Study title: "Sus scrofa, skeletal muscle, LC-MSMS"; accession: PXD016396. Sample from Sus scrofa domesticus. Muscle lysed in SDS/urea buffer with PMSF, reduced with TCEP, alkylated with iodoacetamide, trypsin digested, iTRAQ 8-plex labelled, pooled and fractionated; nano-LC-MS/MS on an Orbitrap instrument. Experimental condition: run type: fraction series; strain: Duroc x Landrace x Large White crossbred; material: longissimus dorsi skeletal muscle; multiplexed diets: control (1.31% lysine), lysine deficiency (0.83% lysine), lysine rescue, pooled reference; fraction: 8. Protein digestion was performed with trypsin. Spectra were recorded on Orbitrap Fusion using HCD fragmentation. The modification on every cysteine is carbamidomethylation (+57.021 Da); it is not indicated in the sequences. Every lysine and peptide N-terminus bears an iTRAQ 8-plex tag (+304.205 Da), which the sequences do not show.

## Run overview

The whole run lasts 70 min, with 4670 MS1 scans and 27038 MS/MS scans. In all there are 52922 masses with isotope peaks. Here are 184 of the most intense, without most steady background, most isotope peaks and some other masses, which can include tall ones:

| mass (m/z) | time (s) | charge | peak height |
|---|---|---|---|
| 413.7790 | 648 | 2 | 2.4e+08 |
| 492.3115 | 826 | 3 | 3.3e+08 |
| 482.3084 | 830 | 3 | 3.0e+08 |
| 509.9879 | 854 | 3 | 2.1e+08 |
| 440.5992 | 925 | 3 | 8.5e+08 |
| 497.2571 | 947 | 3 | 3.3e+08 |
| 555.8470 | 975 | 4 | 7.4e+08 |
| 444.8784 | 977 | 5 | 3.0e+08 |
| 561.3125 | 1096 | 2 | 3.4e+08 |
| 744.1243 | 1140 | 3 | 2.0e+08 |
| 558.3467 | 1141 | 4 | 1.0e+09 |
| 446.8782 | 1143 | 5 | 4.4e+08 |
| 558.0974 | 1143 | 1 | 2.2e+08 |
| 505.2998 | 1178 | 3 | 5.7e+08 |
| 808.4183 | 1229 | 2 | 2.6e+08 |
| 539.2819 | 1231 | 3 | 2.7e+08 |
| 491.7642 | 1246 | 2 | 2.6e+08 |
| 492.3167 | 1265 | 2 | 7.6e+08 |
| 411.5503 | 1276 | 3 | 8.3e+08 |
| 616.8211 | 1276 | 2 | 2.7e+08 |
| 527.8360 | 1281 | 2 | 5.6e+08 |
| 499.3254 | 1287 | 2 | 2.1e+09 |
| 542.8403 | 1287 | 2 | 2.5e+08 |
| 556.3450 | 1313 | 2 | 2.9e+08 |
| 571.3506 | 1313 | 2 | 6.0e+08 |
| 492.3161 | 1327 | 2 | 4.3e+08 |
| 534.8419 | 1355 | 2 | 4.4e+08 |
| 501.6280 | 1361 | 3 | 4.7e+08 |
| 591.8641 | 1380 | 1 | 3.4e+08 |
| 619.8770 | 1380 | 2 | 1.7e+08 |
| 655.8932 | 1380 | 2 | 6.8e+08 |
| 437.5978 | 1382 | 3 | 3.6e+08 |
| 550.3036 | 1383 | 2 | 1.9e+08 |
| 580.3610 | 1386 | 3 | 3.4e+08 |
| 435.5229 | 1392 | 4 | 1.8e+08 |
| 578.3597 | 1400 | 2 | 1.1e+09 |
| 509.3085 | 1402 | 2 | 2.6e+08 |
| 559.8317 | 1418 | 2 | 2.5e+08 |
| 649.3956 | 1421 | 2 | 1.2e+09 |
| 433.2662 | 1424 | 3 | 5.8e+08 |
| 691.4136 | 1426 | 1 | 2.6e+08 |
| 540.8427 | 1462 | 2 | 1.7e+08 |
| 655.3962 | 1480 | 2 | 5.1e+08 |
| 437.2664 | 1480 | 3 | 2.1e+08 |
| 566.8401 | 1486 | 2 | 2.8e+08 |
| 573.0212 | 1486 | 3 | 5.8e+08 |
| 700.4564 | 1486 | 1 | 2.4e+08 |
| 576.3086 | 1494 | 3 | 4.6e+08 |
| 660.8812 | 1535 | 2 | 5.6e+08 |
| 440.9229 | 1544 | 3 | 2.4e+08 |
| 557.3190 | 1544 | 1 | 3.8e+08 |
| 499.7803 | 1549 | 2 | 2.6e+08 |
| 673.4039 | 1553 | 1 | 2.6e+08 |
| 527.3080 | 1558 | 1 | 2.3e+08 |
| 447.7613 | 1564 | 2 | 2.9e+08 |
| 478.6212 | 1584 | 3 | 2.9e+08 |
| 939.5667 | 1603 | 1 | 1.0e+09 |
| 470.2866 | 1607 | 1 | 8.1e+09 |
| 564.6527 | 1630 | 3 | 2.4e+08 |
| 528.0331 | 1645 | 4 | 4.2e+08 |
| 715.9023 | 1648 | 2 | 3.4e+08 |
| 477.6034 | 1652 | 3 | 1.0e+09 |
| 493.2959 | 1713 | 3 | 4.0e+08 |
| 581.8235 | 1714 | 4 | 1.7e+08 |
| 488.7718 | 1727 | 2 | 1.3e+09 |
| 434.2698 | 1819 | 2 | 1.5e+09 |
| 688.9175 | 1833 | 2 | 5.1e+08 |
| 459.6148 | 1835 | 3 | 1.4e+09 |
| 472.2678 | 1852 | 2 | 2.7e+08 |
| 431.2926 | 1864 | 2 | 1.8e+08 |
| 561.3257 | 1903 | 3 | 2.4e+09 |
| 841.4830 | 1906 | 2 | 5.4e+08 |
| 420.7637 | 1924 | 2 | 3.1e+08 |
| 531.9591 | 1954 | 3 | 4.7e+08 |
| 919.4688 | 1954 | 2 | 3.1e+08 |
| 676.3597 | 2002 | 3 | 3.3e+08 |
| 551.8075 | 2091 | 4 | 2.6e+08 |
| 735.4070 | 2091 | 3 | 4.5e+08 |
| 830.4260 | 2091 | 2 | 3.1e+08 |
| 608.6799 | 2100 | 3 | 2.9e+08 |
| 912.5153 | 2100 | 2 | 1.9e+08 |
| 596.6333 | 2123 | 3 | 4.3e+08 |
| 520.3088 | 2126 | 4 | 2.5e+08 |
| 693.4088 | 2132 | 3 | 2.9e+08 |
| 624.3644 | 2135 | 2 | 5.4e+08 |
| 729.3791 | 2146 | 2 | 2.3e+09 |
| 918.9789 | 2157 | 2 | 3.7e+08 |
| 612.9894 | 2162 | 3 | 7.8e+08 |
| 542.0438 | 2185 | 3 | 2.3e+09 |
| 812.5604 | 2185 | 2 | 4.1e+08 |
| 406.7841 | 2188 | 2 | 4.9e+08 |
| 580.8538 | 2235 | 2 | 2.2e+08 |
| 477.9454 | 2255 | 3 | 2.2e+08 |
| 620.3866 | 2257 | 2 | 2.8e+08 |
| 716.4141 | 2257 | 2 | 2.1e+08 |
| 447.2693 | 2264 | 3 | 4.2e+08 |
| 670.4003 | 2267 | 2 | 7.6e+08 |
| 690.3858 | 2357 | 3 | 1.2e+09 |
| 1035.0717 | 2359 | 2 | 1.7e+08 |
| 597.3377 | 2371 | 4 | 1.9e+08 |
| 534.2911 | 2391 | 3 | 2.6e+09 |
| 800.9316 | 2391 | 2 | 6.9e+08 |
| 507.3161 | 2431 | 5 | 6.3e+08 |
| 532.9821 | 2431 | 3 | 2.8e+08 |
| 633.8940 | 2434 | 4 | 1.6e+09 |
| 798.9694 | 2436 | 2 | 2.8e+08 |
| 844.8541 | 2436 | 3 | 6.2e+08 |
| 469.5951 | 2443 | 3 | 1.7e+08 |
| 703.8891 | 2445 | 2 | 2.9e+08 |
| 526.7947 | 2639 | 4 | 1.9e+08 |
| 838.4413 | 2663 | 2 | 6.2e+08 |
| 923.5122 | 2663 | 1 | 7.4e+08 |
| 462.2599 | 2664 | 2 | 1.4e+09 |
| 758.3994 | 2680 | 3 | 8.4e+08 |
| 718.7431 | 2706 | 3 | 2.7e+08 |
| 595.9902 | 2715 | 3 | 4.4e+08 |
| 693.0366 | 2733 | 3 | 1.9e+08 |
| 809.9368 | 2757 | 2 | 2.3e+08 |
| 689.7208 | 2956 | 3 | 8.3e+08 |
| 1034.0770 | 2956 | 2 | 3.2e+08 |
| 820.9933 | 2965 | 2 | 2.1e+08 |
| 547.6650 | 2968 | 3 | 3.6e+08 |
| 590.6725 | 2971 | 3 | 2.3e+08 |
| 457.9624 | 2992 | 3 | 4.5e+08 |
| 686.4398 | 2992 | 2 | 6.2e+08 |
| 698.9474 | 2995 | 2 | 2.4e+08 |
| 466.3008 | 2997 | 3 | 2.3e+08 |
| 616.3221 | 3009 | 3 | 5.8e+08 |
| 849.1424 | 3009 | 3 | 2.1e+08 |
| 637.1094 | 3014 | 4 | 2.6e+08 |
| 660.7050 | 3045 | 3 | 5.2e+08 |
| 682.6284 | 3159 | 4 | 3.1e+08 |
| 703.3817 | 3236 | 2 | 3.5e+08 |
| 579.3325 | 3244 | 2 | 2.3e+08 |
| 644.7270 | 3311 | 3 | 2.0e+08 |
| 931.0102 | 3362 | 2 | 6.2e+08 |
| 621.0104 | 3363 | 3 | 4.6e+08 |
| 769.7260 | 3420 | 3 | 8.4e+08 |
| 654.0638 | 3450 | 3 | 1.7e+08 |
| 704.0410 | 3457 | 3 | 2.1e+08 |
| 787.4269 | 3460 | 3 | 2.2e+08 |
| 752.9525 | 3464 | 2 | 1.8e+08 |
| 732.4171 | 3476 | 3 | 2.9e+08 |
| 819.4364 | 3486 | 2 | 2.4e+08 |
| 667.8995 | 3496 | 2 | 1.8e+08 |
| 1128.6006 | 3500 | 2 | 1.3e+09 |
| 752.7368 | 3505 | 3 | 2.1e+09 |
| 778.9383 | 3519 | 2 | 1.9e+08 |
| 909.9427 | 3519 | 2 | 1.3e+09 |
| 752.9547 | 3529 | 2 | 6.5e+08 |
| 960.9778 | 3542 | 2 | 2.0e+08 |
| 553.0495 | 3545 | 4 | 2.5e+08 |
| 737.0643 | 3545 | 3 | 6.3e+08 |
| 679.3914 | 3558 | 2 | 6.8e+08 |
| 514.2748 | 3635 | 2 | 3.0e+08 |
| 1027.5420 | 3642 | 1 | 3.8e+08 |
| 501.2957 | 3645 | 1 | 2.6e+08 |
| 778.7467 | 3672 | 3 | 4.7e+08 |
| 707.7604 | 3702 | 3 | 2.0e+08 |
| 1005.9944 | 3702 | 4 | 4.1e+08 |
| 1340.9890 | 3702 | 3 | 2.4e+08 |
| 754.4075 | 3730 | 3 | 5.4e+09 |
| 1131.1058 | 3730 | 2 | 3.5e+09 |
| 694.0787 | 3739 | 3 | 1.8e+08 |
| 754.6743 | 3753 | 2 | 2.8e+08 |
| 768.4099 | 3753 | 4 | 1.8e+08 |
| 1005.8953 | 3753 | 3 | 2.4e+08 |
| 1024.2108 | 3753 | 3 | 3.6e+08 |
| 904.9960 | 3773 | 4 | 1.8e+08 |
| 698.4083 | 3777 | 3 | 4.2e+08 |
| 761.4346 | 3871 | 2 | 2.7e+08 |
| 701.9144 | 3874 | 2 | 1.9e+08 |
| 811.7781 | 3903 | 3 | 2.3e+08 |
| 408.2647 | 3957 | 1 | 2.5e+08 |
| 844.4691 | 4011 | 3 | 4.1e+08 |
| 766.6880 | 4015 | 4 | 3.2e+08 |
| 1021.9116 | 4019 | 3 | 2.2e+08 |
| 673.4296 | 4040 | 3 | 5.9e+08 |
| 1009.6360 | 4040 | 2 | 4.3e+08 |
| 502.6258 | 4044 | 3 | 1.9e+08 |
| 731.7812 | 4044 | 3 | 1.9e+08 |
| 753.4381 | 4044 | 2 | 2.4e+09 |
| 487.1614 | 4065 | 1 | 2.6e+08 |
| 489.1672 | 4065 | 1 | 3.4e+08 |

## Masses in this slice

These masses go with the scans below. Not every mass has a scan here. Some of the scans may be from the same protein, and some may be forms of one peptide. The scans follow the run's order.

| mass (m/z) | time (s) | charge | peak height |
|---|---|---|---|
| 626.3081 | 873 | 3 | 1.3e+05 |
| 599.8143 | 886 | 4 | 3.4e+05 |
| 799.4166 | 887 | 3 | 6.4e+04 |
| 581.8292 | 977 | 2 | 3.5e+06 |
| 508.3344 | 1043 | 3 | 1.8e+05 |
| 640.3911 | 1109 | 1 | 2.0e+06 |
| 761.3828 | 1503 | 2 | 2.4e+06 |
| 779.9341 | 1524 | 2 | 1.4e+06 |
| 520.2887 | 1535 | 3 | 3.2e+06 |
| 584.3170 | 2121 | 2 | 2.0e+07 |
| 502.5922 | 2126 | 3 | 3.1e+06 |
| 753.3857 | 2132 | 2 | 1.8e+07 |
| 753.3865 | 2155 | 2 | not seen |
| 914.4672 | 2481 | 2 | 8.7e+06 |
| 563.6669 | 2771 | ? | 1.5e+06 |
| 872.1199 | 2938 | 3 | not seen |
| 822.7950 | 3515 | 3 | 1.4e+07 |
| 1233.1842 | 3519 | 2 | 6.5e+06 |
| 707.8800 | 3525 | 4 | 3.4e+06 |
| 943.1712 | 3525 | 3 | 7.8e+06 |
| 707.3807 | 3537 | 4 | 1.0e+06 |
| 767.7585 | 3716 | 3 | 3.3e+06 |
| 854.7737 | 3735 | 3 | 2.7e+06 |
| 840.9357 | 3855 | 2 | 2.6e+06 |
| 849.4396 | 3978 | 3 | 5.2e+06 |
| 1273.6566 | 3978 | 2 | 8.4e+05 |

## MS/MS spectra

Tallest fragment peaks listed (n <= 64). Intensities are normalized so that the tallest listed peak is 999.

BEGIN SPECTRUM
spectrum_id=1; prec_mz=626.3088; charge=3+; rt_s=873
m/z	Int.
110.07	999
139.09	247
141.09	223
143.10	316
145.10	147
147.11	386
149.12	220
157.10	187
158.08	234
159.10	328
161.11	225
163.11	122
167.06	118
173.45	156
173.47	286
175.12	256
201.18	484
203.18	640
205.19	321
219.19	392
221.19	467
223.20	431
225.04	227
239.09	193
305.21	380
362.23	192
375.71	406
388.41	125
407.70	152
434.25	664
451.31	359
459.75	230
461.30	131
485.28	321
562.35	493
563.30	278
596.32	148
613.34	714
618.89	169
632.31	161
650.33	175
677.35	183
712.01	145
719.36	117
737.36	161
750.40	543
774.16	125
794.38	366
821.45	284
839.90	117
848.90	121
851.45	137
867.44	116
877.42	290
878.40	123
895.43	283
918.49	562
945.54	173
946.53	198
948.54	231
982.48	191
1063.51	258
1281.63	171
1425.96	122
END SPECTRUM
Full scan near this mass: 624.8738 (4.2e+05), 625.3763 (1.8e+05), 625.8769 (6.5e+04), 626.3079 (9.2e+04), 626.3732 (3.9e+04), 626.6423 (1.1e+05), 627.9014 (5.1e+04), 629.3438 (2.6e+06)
Peptide call: EESSGTPAHQM(+15.99)NLR [0.99]
Source protein: FERM domain containing kindlin 2 (FERMT2, A0A8D0MDH7)
Explained peaks:
175.12 → y1
677.35 → y5
407.70 → y6++
982.48 → y8
434.25 → b1
563.30 → b2
650.33 → b3
737.36 → b4
794.38 → b5
895.43 → b6
1063.51 → b8
485.28 → y4-CH4SO
613.34 → y5-CH4SO
750.40 → y6-CH4SO
375.71 → y6-CH4SO++
918.49 → y8-CH4SO
632.31 → b3-H2O
877.42 → b6-H2O
110.07 → immonium H

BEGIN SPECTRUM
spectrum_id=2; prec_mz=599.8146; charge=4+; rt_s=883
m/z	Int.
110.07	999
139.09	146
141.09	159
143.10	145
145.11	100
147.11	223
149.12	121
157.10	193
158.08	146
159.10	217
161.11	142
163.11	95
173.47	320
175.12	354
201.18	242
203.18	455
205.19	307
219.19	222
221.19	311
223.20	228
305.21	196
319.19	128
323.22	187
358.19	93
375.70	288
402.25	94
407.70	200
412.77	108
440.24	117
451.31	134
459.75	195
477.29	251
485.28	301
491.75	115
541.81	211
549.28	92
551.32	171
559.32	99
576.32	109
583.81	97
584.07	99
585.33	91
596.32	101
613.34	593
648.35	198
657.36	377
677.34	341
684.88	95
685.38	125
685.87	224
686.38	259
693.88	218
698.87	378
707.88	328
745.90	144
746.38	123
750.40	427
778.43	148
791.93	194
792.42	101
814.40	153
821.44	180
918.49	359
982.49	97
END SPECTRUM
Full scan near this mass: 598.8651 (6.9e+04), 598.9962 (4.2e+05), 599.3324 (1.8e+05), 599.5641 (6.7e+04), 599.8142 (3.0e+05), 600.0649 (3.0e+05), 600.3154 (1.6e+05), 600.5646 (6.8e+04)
Against scan 1, the neutral mass is about 519.32 Da heavier. Shared peaks include scan 1's y1, y5, y6++ and y8.
Peptide call: SKEESSGTPAHQM(+15.99)NLR [0.99]
Source protein: FERM domain containing kindlin 2 (FERMT2, A0A8D0MDH7)
Explained peaks:
175.12 → y1
402.25 → y3
549.28 → y4
677.34 → y5
814.40 → y6
407.70 → y6++
982.49 → y8
491.75 → y8++
412.77 → b2++
477.29 → b3++
541.81 → b4++
585.33 → b5++
657.36 → b7++
707.88 → b8++
791.93 → b10++
485.28 → y4-CH4SO
613.34 → y5-CH4SO
750.40 → y6-CH4SO
375.70 → y6-CH4SO++
821.44 → y7-CH4SO
918.49 → y8-CH4SO
459.75 → y8-CH4SO++
576.32 → b5-H2O++
648.35 → b7-H2O++
698.87 → b8-H2O++
583.81 → prec-CH4SO++++
778.43 → internal KEES
110.07 → immonium H
584.07 → prec-CH4SO++++ iso1

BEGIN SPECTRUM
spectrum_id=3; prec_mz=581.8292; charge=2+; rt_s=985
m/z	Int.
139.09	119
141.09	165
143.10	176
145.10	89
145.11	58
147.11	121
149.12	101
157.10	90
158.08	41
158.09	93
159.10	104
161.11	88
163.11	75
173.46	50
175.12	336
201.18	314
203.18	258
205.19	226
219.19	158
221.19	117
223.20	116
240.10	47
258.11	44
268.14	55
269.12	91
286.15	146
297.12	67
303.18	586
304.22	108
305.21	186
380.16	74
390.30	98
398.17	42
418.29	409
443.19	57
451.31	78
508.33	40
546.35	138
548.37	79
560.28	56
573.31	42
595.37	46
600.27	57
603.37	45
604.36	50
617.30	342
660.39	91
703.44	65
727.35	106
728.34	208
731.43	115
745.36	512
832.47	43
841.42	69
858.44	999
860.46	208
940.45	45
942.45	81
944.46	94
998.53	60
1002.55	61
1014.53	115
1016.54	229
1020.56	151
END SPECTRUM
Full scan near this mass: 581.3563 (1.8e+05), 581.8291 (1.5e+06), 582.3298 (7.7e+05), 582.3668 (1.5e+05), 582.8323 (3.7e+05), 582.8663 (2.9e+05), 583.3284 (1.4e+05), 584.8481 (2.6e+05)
Peptide call: LQGGAEQR [0.99]
Source protein: Synaptopodin 2-like protein (A0A480SCG7)
Explained peaks:
175.12 → y1
303.18 → y2
560.28 → y5
617.30 → y6
745.36 → y7
418.29 → b1
546.35 → b2
603.37 → b3
660.39 → b4
731.43 → b5
860.46 → b6
158.09 → y1-NH3
286.15 → y2-NH3
600.27 → y6-NH3
727.35 → y7-H2O
728.34 → y7-NH3
390.30 → a1
703.44 → a5
832.47 → a6
573.31 → prec-NH3++
240.10 → internal GAE-H2O
258.11 → internal GAE

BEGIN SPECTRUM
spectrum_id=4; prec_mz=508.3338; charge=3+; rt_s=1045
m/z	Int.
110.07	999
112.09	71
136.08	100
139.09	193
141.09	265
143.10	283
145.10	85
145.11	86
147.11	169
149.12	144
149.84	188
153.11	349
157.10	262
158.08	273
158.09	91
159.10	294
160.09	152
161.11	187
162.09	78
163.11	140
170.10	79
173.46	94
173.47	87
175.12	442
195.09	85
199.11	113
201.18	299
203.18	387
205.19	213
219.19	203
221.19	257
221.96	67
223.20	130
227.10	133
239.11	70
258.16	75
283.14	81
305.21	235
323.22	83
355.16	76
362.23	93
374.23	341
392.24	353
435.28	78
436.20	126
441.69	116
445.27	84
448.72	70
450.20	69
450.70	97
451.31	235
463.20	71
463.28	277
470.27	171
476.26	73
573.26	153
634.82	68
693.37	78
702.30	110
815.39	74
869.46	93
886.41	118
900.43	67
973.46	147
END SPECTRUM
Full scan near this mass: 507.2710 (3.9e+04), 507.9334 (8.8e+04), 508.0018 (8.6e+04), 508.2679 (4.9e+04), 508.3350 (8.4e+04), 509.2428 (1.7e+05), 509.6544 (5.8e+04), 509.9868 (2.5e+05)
Peptide call: unknown

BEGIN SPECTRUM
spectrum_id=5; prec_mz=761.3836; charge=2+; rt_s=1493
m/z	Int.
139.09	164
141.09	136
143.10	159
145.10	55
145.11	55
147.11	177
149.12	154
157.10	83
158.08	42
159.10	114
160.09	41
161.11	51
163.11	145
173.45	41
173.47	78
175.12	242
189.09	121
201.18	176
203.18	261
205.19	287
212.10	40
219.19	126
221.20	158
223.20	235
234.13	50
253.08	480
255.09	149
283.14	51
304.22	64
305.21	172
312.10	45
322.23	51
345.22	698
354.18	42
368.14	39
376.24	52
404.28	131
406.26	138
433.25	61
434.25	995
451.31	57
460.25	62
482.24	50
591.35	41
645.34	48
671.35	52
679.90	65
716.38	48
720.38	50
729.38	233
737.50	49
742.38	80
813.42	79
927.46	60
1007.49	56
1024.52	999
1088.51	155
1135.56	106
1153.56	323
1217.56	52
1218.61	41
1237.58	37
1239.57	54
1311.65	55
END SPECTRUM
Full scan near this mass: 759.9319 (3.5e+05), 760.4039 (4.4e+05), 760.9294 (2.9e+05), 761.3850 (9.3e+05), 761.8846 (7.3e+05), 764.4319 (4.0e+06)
Peptide call: EPNAAQM(+15.99)DGLR [0.99]
Source protein: Synaptopodin-2 (SYNPO2, A0A4X1V8J5)
Explained peaks:
175.12 → y1
345.22 → y3
460.25 → y4
1088.51 → y10
434.25 → b1
645.34 → b3
716.38 → b4
671.35 → y6-CH4SO
742.38 → y7-CH4SO
813.42 → y8-CH4SO
927.46 → y9-CH4SO
1024.52 → y10-CH4SO
1217.56 → b9-NH3
406.26 → a1
729.38 → prec-CH4SO++
283.14 → internal PNA
354.18 → internal PNAA
482.24 → internal PNAAQ

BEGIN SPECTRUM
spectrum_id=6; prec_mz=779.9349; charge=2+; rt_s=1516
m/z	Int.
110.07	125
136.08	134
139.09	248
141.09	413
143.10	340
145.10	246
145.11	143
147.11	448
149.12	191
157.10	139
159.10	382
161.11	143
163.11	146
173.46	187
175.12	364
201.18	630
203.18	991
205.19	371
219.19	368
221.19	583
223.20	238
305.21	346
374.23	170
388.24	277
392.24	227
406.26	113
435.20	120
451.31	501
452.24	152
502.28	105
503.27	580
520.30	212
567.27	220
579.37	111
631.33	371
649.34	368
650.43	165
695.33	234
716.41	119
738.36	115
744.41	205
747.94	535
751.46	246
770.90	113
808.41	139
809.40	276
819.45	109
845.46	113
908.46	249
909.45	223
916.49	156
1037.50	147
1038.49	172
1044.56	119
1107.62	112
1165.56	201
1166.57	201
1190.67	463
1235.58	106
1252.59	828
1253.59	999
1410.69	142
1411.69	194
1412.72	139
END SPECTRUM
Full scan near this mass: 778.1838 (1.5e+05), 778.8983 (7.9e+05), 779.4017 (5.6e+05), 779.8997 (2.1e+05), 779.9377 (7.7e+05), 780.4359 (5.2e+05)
Peptide call: M(+15.99)DQITAQK [0.90]
Source protein: Synaptopodin-2 (SYNPO2, A0A4X1V8J5)
Explained peaks:
451.31 → y1
579.37 → y2
751.46 → y4
1107.62 → y7
452.24 → b1
567.27 → b2
695.33 → b3
808.41 → b4
909.45 → b5
503.27 → b2-CH4SO
631.33 → b3-CH4SO
744.41 → b4-CH4SO
845.46 → b5-CH4SO
916.49 → b6-CH4SO
1044.56 → b7-CH4SO
747.94 → prec-CH4SO++
305.21 → tag ion

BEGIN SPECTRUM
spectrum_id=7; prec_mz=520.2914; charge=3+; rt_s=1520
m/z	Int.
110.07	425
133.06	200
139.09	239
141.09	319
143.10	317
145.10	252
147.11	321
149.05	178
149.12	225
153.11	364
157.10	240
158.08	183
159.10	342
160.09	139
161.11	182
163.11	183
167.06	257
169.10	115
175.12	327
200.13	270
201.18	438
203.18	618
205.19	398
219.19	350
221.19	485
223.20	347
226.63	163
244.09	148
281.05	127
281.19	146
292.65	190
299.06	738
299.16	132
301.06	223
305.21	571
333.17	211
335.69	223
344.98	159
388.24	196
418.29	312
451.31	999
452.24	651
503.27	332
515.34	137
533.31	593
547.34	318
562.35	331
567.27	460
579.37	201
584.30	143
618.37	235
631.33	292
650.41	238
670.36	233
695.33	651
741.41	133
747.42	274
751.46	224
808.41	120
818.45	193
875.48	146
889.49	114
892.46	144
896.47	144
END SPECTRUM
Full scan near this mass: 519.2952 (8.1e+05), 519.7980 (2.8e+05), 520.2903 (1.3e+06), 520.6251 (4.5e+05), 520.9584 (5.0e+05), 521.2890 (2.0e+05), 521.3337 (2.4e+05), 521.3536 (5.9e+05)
Same neutral mass as scan 6, in a different charge state and at about the same time. Shared peaks include that scan's b1, b2, b3, b4, y1, y2 and y4.
Peptide call: M(+15.99)DQITAQK [0.99]
Source protein: Synaptopodin-2 (SYNPO2, A0A4X1V8J5)
Explained peaks:
451.31 → y1
579.37 → y2
650.41 → y3
751.46 → y4
452.24 → b1
567.27 → b2
695.33 → b3
808.41 → b4
562.35 → y2-NH3
503.27 → b2-CH4SO
631.33 → b3-CH4SO
305.21 → tag ion

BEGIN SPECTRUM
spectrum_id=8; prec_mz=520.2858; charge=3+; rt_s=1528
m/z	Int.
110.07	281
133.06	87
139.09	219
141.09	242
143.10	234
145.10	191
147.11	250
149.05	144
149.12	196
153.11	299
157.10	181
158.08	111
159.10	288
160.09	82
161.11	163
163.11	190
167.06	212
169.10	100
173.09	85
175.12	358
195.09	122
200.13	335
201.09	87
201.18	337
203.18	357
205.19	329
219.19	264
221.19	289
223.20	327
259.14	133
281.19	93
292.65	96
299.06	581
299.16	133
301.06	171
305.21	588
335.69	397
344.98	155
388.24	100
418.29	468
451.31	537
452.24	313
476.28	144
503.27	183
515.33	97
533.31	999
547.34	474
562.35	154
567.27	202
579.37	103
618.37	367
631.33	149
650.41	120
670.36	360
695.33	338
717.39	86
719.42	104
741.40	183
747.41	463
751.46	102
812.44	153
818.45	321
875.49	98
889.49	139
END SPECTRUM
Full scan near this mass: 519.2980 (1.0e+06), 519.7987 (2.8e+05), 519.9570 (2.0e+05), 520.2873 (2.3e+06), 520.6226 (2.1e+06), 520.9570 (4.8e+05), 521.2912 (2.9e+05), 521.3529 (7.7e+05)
Same precursor as scan 7 and at about the same time. Shared peaks include scan 7's b1, b2, b3, y1, y2, y3 and y4.
Peptide call: M(+15.99)DQITAQK [0.90]
Source protein: Synaptopodin-2 (SYNPO2, A0A4X1V8J5)
Explained peaks:
451.31 → y1
579.37 → y2
650.41 → y3
751.46 → y4
452.24 → b1
567.27 → b2
695.33 → b3
562.35 → y2-NH3
503.27 → b2-CH4SO
631.33 → b3-CH4SO
305.21 → tag ion

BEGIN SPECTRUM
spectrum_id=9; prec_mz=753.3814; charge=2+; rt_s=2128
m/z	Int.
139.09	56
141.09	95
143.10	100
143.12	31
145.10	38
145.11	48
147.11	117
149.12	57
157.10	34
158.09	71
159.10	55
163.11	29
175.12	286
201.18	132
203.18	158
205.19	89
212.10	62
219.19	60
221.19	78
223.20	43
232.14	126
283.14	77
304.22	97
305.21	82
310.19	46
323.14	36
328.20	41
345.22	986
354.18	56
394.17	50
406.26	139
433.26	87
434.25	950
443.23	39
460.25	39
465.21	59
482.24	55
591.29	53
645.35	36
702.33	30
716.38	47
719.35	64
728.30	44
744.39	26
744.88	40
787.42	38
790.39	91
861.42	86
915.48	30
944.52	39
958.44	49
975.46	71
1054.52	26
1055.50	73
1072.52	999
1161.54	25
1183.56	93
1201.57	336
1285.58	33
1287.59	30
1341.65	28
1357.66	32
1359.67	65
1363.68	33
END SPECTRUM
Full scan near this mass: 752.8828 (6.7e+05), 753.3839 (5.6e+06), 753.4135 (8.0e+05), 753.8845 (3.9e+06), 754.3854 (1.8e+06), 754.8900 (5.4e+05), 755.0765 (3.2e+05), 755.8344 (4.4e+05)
Relative to scan 5, this peptide measures about 16.00 Da lighter. Shared peaks include scan 5's b1, b3, b4, y1, y3 and y4. Moved by the same mass: that scan's y10 to 1072.52.
Peptide call: EPNAAQMDGLR [0.99]
Source protein: Synaptopodin-2 (SYNPO2, A0A4X1V8J5)
Explained peaks:
175.12 → y1
345.22 → y3
460.25 → y4
591.29 → y5
719.35 → y6
790.39 → y7
861.42 → y8
975.46 → y9
1072.52 → y10
434.25 → b1
645.35 → b3
716.38 → b4
787.42 → b5
915.48 → b6
1161.54 → b8
158.09 → y1-NH3
328.20 → y3-NH3
443.23 → y4-NH3
702.33 → y6-NH3
958.44 → y9-NH3
1054.52 → y10-H2O
1055.50 → y10-NH3
406.26 → a1
744.39 → prec-H2O++
744.88 → prec-NH3++
212.10 → internal PN
283.14 → internal PNA
354.18 → internal PNAA
482.24 → internal PNAAQ

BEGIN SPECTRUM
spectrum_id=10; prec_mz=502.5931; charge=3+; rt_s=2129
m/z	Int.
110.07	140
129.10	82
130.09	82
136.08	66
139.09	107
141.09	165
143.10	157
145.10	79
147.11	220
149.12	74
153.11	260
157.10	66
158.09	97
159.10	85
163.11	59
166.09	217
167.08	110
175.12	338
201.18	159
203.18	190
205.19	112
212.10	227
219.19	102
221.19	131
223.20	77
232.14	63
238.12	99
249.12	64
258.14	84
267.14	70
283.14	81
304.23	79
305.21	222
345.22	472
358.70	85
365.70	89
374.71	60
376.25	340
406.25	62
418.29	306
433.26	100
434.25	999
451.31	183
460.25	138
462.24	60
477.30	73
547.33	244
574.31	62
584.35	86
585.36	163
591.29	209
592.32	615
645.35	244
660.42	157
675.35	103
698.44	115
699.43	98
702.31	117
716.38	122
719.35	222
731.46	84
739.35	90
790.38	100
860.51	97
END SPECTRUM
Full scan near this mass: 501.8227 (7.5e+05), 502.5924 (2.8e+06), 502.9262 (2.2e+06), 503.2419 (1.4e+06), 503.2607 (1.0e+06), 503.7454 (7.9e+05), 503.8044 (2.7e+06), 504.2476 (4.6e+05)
Same neutral mass as scan 9, in a different charge state and at about the same time. The peaks in common include that scan's b3, b4, y1, y3, y4, y5, y6 and y7.
Peptide call: EPNAAQMDGLR [0.99]
Source protein: Synaptopodin-2 (SYNPO2, A0A4X1V8J5)
Explained peaks:
175.12 → y1
345.22 → y3
460.25 → y4
591.29 → y5
719.35 → y6
790.38 → y7
434.25 → b1
645.35 → b3
716.38 → b4
158.09 → y1-NH3
702.31 → y6-NH3
406.25 → a1
283.14 → internal PNA

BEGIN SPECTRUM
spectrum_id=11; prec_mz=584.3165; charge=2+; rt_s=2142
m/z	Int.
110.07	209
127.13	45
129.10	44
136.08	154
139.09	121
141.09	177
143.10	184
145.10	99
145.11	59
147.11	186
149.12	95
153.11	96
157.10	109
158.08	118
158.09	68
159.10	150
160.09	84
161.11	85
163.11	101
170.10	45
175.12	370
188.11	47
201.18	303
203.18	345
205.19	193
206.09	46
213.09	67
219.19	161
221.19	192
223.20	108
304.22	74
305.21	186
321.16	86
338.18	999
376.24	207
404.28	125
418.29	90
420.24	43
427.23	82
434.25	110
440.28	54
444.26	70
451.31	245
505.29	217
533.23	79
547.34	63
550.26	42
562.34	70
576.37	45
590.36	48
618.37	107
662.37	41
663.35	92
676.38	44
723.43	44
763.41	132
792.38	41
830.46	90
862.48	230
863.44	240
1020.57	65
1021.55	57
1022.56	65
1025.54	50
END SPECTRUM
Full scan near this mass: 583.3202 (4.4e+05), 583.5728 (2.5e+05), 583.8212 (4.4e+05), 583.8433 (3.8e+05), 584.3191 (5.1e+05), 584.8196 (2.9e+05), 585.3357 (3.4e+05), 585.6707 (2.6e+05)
Peptide call: AELPDYR [0.95]
Source protein: Myozenin 2 (A0A4X1V397)
Explained peaks:
175.12 → y1
338.18 → y2
550.26 → y4
663.35 → y5
792.38 → y6
376.24 → b1
505.29 → b2
618.37 → b3
830.46 → b5
158.09 → y1-NH3
321.16 → y2-NH3
533.23 → y4-NH3
136.08 → immonium Y

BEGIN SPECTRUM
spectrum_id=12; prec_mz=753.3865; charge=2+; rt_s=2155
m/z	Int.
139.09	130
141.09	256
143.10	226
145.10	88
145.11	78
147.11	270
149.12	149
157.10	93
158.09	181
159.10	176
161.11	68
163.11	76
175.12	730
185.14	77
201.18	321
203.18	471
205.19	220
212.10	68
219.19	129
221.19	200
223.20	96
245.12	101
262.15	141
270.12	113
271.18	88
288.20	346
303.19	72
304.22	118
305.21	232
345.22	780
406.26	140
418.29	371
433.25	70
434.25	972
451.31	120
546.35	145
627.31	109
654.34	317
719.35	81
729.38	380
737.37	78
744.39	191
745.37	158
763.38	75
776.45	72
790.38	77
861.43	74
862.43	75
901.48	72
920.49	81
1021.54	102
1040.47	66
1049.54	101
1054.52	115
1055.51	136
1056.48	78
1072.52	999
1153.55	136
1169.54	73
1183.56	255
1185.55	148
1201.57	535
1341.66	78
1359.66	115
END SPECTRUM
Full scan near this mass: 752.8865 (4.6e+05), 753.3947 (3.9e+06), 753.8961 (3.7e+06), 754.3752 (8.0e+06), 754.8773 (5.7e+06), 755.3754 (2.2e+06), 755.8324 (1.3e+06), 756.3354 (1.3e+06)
The same neutral mass as scan 10, at another charge and at about the same time. Recurring here: that scan's b1, y1, y3, y6 and y7.
Peptide call: EPNAAQMDGLR [0.99]
Source protein: Synaptopodin-2 (SYNPO2, A0A4X1V8J5)
Explained peaks:
175.12 → y1
288.20 → y2
345.22 → y3
719.35 → y6
790.38 → y7
861.43 → y8
1072.52 → y10
434.25 → b1
158.09 → y1-NH3
271.18 → y2-NH3
1054.52 → y10-H2O
1055.51 → y10-NH3
406.26 → a1
744.39 → prec-H2O++
862.43 → y8 iso1

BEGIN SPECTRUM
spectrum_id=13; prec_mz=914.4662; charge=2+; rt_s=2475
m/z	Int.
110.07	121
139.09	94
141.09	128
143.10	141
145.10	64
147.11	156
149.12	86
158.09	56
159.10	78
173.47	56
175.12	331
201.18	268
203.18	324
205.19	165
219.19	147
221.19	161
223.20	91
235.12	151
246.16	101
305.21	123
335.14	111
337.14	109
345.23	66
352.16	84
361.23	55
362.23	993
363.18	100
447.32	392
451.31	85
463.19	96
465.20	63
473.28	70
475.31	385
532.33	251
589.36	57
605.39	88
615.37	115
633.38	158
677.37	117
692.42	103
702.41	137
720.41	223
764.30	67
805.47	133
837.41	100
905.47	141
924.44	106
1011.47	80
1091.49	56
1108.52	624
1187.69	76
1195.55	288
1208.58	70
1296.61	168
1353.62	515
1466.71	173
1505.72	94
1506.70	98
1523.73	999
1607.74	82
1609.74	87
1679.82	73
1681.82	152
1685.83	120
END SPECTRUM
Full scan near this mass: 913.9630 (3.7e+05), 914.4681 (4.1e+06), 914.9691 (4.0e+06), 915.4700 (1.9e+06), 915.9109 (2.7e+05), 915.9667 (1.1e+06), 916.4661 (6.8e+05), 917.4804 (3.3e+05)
Peptide call: GLGTSPSSCGFQVAR [0.99]
Source protein: Synaptopodin 2-like protein (A0A480SCG7)
Explained peaks:
175.12 → y1
246.16 → y2
345.23 → y3
473.28 → y4
677.37 → y6
837.41 → y7
924.44 → y8
1011.47 → y9
1108.52 → y10
1195.55 → y11
1296.61 → y12
1353.62 → y13
1466.71 → y14
362.23 → b1
475.31 → b2
532.33 → b3
633.38 → b4
720.41 → b5
1208.58 → b10
158.09 → y1-NH3
1091.49 → y10-NH3
615.37 → b4-H2O
702.41 → b5-H2O
447.32 → a2
605.39 → a4
692.42 → a5
905.47 → prec-H2O++

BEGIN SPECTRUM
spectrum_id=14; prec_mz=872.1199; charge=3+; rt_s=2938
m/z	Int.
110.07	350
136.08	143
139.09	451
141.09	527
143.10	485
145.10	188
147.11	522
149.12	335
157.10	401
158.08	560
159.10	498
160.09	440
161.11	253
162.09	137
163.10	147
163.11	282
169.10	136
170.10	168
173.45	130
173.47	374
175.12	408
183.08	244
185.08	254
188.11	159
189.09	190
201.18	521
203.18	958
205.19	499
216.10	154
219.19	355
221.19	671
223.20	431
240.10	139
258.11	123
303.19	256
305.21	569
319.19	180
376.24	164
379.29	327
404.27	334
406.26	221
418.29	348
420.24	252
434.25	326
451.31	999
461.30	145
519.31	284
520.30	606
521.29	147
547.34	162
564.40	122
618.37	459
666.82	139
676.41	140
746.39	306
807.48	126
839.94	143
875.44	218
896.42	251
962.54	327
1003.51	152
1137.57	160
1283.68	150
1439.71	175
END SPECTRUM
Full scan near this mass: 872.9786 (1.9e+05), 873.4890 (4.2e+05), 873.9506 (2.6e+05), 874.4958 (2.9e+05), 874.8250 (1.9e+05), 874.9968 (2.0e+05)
Peptide call: TNPEEQSNQFQSLEQVK [0.90]
Source protein: Rho guanine nucleotide exchange factor 1 (ARHGEF1, A0A4X1SG16)
Explained peaks:
451.31 → y1
807.48 → y4
406.26 → b1
520.30 → b2
746.39 → b4
875.44 → b5
1003.51 → b6
305.21 → tag ion

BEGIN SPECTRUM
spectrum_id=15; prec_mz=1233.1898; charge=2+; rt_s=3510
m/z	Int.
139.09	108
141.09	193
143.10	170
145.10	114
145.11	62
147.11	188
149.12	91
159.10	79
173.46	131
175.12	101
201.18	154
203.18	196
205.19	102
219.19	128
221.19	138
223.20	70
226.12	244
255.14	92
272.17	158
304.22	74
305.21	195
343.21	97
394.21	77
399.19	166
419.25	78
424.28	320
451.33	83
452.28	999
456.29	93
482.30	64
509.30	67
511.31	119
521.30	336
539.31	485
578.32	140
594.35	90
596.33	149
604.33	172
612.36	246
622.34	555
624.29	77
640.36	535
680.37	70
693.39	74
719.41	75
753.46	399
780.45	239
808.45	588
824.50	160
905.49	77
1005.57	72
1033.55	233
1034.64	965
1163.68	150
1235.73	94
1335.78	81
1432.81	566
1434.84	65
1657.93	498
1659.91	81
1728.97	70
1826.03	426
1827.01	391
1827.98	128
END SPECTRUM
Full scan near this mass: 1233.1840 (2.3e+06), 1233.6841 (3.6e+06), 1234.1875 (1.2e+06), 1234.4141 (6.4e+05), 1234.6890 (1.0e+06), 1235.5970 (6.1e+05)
Peptide call: FSTPAPQPTAEPLAPTVLAPR [0.99]
Source protein: Synaptopodin 2-like protein (A0A480SCG7)
Explained peaks:
175.12 → y1
272.17 → y2
343.21 → y3
456.29 → y4
753.46 → y7
824.50 → y8
1034.64 → y10
1163.68 → y11
1335.78 → y13
1432.81 → y14
1657.93 → y16
1728.97 → y17
1826.03 → y18
452.28 → b1
539.31 → b2
640.36 → b3
808.45 → b5
905.49 → b6
1033.55 → b7
255.14 → y2-NH3
509.30 → y10-NH3++
521.30 → b2-H2O
622.34 → b3-H2O
719.41 → b4-H2O
424.28 → a1
511.31 → a2
612.36 → a3
780.45 → a5
1005.57 → a7
226.12 → internal PQ
394.21 → internal PAPQ
399.19 → internal PTAE

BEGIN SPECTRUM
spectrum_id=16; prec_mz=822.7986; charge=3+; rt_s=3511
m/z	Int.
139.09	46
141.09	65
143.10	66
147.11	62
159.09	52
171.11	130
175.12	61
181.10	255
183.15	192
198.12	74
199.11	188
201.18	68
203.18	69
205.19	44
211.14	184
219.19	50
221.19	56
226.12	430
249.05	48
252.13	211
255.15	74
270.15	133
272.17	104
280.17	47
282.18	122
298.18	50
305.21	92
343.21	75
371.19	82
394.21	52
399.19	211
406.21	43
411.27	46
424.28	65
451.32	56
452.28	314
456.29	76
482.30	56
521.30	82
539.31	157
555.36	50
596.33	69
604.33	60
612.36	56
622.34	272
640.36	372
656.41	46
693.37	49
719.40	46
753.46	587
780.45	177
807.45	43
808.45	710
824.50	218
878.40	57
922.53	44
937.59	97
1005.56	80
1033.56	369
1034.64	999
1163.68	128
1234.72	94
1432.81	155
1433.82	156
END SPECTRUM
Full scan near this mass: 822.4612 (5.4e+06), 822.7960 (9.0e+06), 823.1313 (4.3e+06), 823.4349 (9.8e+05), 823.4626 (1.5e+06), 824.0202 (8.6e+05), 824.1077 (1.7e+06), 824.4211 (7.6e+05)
Peptide call: FSTPAPQPTAEPLAPTVLAPR via the M+1 peak [0.99]
Source protein: Synaptopodin 2-like protein (A0A480SCG7)
Explained peaks:
175.12 → y1
272.17 → y2
343.21 → y3
456.29 → y4
555.36 → y5
656.41 → y6
753.46 → y7
824.50 → y8
937.59 → y9
1034.64 → y10
1163.68 → y11
1234.72 → y12
1432.81 → y14
452.28 → b1
539.31 → b2
640.36 → b3
808.45 → b5
1033.56 → b7
255.15 → y2-NH3
521.30 → b2-H2O
622.34 → b3-H2O
719.40 → b4-H2O
424.28 → a1
612.36 → a3
780.45 → a5
1005.56 → a7
171.11 → internal TP-CO
181.10 → internal TP-H2O
183.15 → internal PL-CO
198.12 → internal PQ-CO
199.11 → internal TP
211.14 → internal PL
226.12 → internal PQ
252.13 → internal TPA-H2O
270.15 → internal TPA
280.17 → internal PTV-H2O
282.18 → internal PLA
298.18 → internal PTV
394.21 → internal PAPQ
399.19 → internal PTAE
482.30 → internal PTVLA
1433.82 → y14 iso1

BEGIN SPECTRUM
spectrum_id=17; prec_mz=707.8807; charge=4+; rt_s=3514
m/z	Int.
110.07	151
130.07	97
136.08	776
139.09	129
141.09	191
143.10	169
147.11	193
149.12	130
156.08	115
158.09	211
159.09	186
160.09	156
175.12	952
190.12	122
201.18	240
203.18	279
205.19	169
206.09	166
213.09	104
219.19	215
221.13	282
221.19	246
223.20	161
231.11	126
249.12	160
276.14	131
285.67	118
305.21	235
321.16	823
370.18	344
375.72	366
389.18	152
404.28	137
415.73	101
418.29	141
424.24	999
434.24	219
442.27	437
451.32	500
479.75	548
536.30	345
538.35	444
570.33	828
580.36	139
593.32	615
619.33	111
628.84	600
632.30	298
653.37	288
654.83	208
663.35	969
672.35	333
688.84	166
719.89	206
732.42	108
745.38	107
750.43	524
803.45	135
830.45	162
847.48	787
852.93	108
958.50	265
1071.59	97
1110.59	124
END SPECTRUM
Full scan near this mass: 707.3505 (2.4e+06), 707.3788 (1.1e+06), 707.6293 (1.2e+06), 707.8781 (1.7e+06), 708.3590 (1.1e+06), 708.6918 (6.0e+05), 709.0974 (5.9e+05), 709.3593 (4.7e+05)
Peptide call: HQPYQLNASLFTFQPPDSK via the M+2 peak [0.98]
Source protein: Synaptopodin-2 (SYNPO2, A0A4X1V8J5)
Explained peaks:
451.32 → y1
538.35 → y2
653.37 → y3
750.43 → y4
375.72 → y4++
847.48 → y5
424.24 → y5++
442.27 → b1
570.33 → b2
285.67 → b2++
830.45 → b4
415.73 → b4++
958.50 → b5
479.75 → b5++
1071.59 → b6
536.30 → b6++
593.32 → b7++
628.84 → b8++
672.35 → b9++
732.42 → y4-H2O
663.35 → b9-H2O++
719.89 → b10-H2O++
213.09 → internal PD
221.13 → internal FT-CO
231.11 → internal FT-H2O
249.12 → internal FT
276.14 → internal FQ
389.18 → internal QPY
110.07 → immonium H
136.08 → immonium Y

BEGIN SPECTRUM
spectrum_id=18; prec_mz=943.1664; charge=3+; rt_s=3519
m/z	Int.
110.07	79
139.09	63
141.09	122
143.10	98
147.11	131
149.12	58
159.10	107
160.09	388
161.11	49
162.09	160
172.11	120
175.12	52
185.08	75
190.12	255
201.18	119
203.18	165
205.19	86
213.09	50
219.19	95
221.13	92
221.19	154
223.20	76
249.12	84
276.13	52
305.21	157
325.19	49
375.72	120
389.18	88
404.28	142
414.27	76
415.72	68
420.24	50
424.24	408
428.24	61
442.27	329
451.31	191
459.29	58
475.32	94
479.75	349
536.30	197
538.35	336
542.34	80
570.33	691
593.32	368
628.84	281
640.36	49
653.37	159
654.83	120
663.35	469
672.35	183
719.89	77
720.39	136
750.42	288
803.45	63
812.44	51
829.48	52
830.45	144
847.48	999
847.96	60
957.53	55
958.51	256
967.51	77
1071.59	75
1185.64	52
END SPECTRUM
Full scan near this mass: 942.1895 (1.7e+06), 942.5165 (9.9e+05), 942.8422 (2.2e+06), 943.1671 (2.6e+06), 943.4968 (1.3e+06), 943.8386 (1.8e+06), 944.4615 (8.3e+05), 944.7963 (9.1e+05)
Peptide call: HQPYQLNASLFTFQPPDSK via the M+1 peak [0.90]; HQPYQLNASLFTFQ(+0.98)PPDSK [0.05]
The extra dalton could be deamidation or an isotope peak.
Source protein: Synaptopodin-2 (SYNPO2, A0A4X1V8J5)
Explained peaks (best match):
451.31 → y1
538.35 → y2
653.37 → y3
750.42 → y4
375.72 → y4++
847.48 → y5
424.24 → y5++
442.27 → b1
570.33 → b2
830.45 → b4
415.72 → b4++
958.51 → b5
479.75 → b5++
1071.59 → b6
536.30 → b6++
1185.64 → b7
593.32 → b7++
628.84 → b8++
672.35 → b9++
829.48 → y5-H2O
957.53 → y6-H2O
325.19 → b3-H2O++
812.44 → b4-H2O
663.35 → b9-H2O++
719.89 → b10-H2O++
720.39 → b10-NH3++
414.27 → a1
542.34 → a2
213.09 → internal PD
221.13 → internal FT-CO
249.12 → internal FT
276.13 → internal FQ
389.18 → internal QPY
110.07 → immonium H

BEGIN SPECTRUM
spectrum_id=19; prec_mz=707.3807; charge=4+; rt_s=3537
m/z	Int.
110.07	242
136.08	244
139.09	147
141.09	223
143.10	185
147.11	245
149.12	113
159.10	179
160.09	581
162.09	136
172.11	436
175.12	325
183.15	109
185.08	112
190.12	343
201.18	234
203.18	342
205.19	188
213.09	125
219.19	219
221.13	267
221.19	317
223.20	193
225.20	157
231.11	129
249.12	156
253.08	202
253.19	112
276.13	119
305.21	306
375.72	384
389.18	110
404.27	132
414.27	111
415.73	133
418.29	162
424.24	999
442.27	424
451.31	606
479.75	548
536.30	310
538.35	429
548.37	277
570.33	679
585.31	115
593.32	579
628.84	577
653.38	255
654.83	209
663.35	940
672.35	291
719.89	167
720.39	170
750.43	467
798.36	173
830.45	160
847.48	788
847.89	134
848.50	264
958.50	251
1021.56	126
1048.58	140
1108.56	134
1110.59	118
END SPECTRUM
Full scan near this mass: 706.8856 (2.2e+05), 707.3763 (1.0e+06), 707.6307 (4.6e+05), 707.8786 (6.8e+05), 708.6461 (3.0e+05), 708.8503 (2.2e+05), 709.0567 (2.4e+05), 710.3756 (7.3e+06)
Peptide call: HQPYQLNASLFTFQPPDSK [0.99]
Source protein: Synaptopodin-2 (SYNPO2, A0A4X1V8J5)
Explained peaks:
451.31 → y1
538.35 → y2
653.38 → y3
750.43 → y4
375.72 → y4++
847.48 → y5
424.24 → y5++
442.27 → b1
570.33 → b2
830.45 → b4
415.73 → b4++
958.50 → b5
479.75 → b5++
536.30 → b6++
593.32 → b7++
628.84 → b8++
672.35 → b9++
663.35 → b9-H2O++
719.89 → b10-H2O++
414.27 → a1
213.09 → internal PD
221.13 → internal FT-CO
231.11 → internal FT-H2O
249.12 → internal FT
276.13 → internal FQ
389.18 → internal QPY
110.07 → immonium H
136.08 → immonium Y
720.39 → b10-H2O++ iso1

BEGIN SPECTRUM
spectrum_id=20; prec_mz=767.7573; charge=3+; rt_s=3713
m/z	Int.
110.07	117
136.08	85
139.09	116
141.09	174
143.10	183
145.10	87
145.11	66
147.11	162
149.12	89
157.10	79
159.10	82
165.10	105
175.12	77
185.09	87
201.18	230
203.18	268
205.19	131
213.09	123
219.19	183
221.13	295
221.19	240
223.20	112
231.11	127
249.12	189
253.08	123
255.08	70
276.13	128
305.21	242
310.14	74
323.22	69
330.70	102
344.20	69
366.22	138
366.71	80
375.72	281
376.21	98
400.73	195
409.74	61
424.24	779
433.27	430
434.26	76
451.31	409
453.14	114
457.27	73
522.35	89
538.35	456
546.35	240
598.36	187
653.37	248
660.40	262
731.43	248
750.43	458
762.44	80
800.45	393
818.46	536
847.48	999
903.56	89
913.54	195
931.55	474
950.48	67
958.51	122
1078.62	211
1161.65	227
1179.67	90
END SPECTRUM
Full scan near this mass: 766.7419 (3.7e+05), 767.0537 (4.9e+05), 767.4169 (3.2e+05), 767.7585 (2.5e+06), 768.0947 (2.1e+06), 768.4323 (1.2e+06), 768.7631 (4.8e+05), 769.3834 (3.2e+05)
Relative to scan 19, this peptide measures about 525.24 Da lighter. Recurring here: that scan's y1, y2, y3, y4, y4++, y5 and y5++. Moved by the same mass: that scan's b5 to 433.27 (b1 here).
Peptide call: QLNASLFTFQPPDSK [0.99]
Source protein: Synaptopodin-2 (SYNPO2, A0A4X1V8J5)
Explained peaks:
451.31 → y1
538.35 → y2
653.37 → y3
750.43 → y4
375.72 → y4++
847.48 → y5
424.24 → y5++
433.27 → b1
546.35 → b2
660.40 → b3
731.43 → b4
818.46 → b5
931.55 → b6
1078.62 → b7
1179.67 → b8
366.71 → y4-H2O++
958.51 → y6-NH3
800.45 → b5-H2O
913.54 → b6-H2O
1161.65 → b8-H2O
185.09 → internal PD-CO
213.09 → internal PD
221.13 → internal FT-CO
231.11 → internal FT-H2O
249.12 → internal FT
276.13 → internal FQ
310.14 → internal PPD

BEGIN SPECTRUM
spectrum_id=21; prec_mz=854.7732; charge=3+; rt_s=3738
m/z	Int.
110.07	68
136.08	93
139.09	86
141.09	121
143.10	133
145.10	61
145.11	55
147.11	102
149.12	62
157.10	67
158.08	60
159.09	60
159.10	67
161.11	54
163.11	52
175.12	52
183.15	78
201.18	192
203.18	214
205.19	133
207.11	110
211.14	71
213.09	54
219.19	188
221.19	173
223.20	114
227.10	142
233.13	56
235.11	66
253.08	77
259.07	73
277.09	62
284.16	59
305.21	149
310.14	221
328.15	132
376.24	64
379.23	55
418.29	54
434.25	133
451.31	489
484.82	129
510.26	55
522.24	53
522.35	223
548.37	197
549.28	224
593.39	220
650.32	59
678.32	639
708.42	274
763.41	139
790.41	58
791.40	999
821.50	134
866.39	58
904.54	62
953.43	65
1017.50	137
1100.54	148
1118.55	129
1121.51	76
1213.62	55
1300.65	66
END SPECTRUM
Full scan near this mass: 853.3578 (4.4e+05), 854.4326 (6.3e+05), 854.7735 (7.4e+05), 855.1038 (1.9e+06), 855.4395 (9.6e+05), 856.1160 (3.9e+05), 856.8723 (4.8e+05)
Peptide call: EDEIPETISFEM(+15.99)LDAAK [0.99]
Source protein: Protein FAM162A (FAM162A, A0A8D1MEG5)
Explained peaks:
451.31 → y1
522.35 → y2
593.39 → y3
708.42 → y4
821.50 → y5
434.25 → b1
549.28 → b2
678.32 → b3
791.40 → b4
1017.50 → b6
1118.55 → b7
904.54 → y6-CH4SO
1100.54 → b7-H2O
1213.62 → b8-H2O
1300.65 → b9-H2O
650.32 → a3
763.41 → a4
183.15 → internal IP-CO
207.11 → internal SF-CO
211.14 → internal IP
227.10 → internal PE
235.11 → internal SF
259.07 → internal EM(+15.99)-H2O
277.09 → internal EM(+15.99)
310.14 → internal PET-H2O
328.15 → internal PET

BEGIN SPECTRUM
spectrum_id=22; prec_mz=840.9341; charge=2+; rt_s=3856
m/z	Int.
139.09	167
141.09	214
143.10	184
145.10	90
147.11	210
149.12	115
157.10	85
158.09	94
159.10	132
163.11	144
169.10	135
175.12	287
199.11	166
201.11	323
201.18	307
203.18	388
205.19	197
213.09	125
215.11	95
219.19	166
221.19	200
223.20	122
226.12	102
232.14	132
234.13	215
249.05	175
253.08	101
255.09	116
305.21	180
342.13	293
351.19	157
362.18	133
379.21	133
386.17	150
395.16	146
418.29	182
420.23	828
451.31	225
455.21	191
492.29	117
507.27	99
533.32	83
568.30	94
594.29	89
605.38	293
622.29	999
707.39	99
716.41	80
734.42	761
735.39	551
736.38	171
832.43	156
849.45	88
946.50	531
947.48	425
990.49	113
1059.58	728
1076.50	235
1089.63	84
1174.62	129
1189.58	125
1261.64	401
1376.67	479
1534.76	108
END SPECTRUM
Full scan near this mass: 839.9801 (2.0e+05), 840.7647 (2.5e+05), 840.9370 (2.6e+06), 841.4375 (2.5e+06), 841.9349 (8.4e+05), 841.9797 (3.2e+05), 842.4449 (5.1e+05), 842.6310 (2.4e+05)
Peptide call: DSDLPDELLFGR [0.99]
Source protein: LanC-like protein 2 (LANCL2, A0A4X1U886)
Explained peaks:
175.12 → y1
232.14 → y2
379.21 → y3
492.29 → y4
605.38 → y5
734.42 → y6
849.45 → y7
946.50 → y8
1059.58 → y9
1174.62 → y10
1261.64 → y11
420.23 → b1
507.27 → b2
622.29 → b3
735.39 → b4
832.43 → b5
1076.50 → b7
1189.58 → b8
158.09 → y1-NH3
215.11 → y2-NH3
362.18 → y3-NH3
716.41 → y6-H2O
707.39 → a4
213.09 → internal PD
342.13 → internal PDE
455.21 → internal LPDE
568.30 → internal PDELL

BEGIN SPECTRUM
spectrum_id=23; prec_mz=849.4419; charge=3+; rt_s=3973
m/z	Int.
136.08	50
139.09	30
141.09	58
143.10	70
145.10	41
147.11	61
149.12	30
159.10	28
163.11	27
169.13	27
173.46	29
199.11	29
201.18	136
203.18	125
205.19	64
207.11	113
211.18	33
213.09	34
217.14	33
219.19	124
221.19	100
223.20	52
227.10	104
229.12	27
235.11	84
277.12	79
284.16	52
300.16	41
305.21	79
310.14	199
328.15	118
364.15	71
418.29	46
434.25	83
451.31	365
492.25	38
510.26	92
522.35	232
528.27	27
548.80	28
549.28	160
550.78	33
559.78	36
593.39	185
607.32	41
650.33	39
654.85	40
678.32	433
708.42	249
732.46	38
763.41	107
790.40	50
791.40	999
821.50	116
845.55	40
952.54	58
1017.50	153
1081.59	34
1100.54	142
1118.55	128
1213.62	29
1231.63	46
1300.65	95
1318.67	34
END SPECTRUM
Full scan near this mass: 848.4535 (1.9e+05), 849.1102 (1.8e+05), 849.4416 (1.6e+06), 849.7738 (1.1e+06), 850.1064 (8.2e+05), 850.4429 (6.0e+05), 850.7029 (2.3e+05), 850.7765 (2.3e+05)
Relative to scan 21, this peptide measures about 15.99 Da lighter. The peaks in common include scan 21's b4, b6, b7, y1, y2, y3, y4 and y5.
Peptide call: EDEIPETISFEMLDAAK [0.99]
Source protein: Protein FAM162A (FAM162A, A0A8D1MEG5)
Explained peaks:
451.31 → y1
522.35 → y2
593.39 → y3
708.42 → y4
821.50 → y5
952.54 → y6
1081.59 → y7
434.25 → b1
549.28 → b2
678.32 → b3
791.40 → b4
1017.50 → b6
1118.55 → b7
1231.63 → b8
1318.67 → b9
1100.54 → b7-H2O
1213.62 → b8-H2O
1300.65 → b9-H2O
650.33 → a3
763.41 → a4
199.11 → internal PE-CO
207.11 → internal SF-CO
227.10 → internal PE
235.11 → internal SF
277.12 → internal FE
300.16 → internal LDA
310.14 → internal PET-H2O
328.15 → internal PET
364.15 → internal SFE

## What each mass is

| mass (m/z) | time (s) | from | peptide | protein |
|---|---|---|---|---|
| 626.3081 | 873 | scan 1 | EESSGTPAHQM(+15.99)NLR | FERMT2 |
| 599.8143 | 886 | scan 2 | SKEESSGTPAHQM(+15.99)NLR | FERMT2 |
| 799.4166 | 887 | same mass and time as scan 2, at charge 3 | SKEESSGTPAHQM(+15.99)NLR | FERMT2 |
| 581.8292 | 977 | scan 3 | LQGGAEQR | Synaptopodin 2-like protein (A0A480SCG7) |
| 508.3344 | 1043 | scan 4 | unassigned | - |
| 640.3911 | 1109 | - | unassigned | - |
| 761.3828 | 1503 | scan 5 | EPNAAQM(+15.99)DGLR | SYNPO2 |
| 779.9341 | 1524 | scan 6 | M(+15.99)DQITAQK | SYNPO2 |
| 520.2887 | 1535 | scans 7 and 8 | M(+15.99)DQITAQK | SYNPO2 |
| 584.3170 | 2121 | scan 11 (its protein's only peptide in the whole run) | AELPDYR | Myozenin 2 (A0A4X1V397) (rests on one peptide) |
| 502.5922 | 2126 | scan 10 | EPNAAQMDGLR | SYNPO2 |
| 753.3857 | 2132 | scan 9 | EPNAAQMDGLR | SYNPO2 |
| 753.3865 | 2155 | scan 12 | EPNAAQMDGLR | SYNPO2 |
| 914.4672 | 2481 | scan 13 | GLGTSPSSCGFQVAR | Synaptopodin 2-like protein (A0A480SCG7) |
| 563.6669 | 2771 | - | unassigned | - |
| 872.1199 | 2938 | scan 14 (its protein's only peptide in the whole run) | TNPEEQSNQFQSLEQVK | ARHGEF1 (rests on one peptide) |
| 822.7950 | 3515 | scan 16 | FSTPAPQPTAEPLAPTVLAPR via the M+1 peak | Synaptopodin 2-like protein (A0A480SCG7) |
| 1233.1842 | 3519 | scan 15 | FSTPAPQPTAEPLAPTVLAPR | Synaptopodin 2-like protein (A0A480SCG7) |
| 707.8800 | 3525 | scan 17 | HQPYQLNASLFTFQPPDSK via the M+2 peak | SYNPO2 |
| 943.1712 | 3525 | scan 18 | HQPYQLNASLFTFQPPDSK via the M+1 peak | SYNPO2 |
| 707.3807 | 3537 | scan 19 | HQPYQLNASLFTFQPPDSK | SYNPO2 |
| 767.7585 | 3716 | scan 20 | QLNASLFTFQPPDSK | SYNPO2 |
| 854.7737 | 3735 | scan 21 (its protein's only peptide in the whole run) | EDEIPETISFEM(+15.99)LDAAK | FAM162A (rests on one peptide) |
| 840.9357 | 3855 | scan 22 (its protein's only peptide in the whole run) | DSDLPDELLFGR | LANCL2 (rests on one peptide) |
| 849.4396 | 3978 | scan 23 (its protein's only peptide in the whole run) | EDEIPETISFEMLDAAK | FAM162A (rests on one peptide) |
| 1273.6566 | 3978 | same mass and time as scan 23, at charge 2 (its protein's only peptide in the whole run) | EDEIPETISFEMLDAAK | FAM162A (rests on one peptide) |

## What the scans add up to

- Scans 1 and 2: 2 peptides of FERM domain containing kindlin 2 (FERMT2, A0A8D0MDH7). These scans cover residues 509-524 of its 795 residues.
- Scans 3, 13, 15 and 16: 3 peptides of Synaptopodin 2-like protein (A0A480SCG7). These scans cover residues 21-28, 891-911 and 942-956 of its 978 residues.
- Scans 5, 6, 7, 8, 9, 10, 12, 17, 18, 19 and 20: 4 peptides of Synaptopodin-2 (SYNPO2, A0A4X1V8J5). These scans cover residues 499-506, 518-528 and 964-982 of its 1261 residues.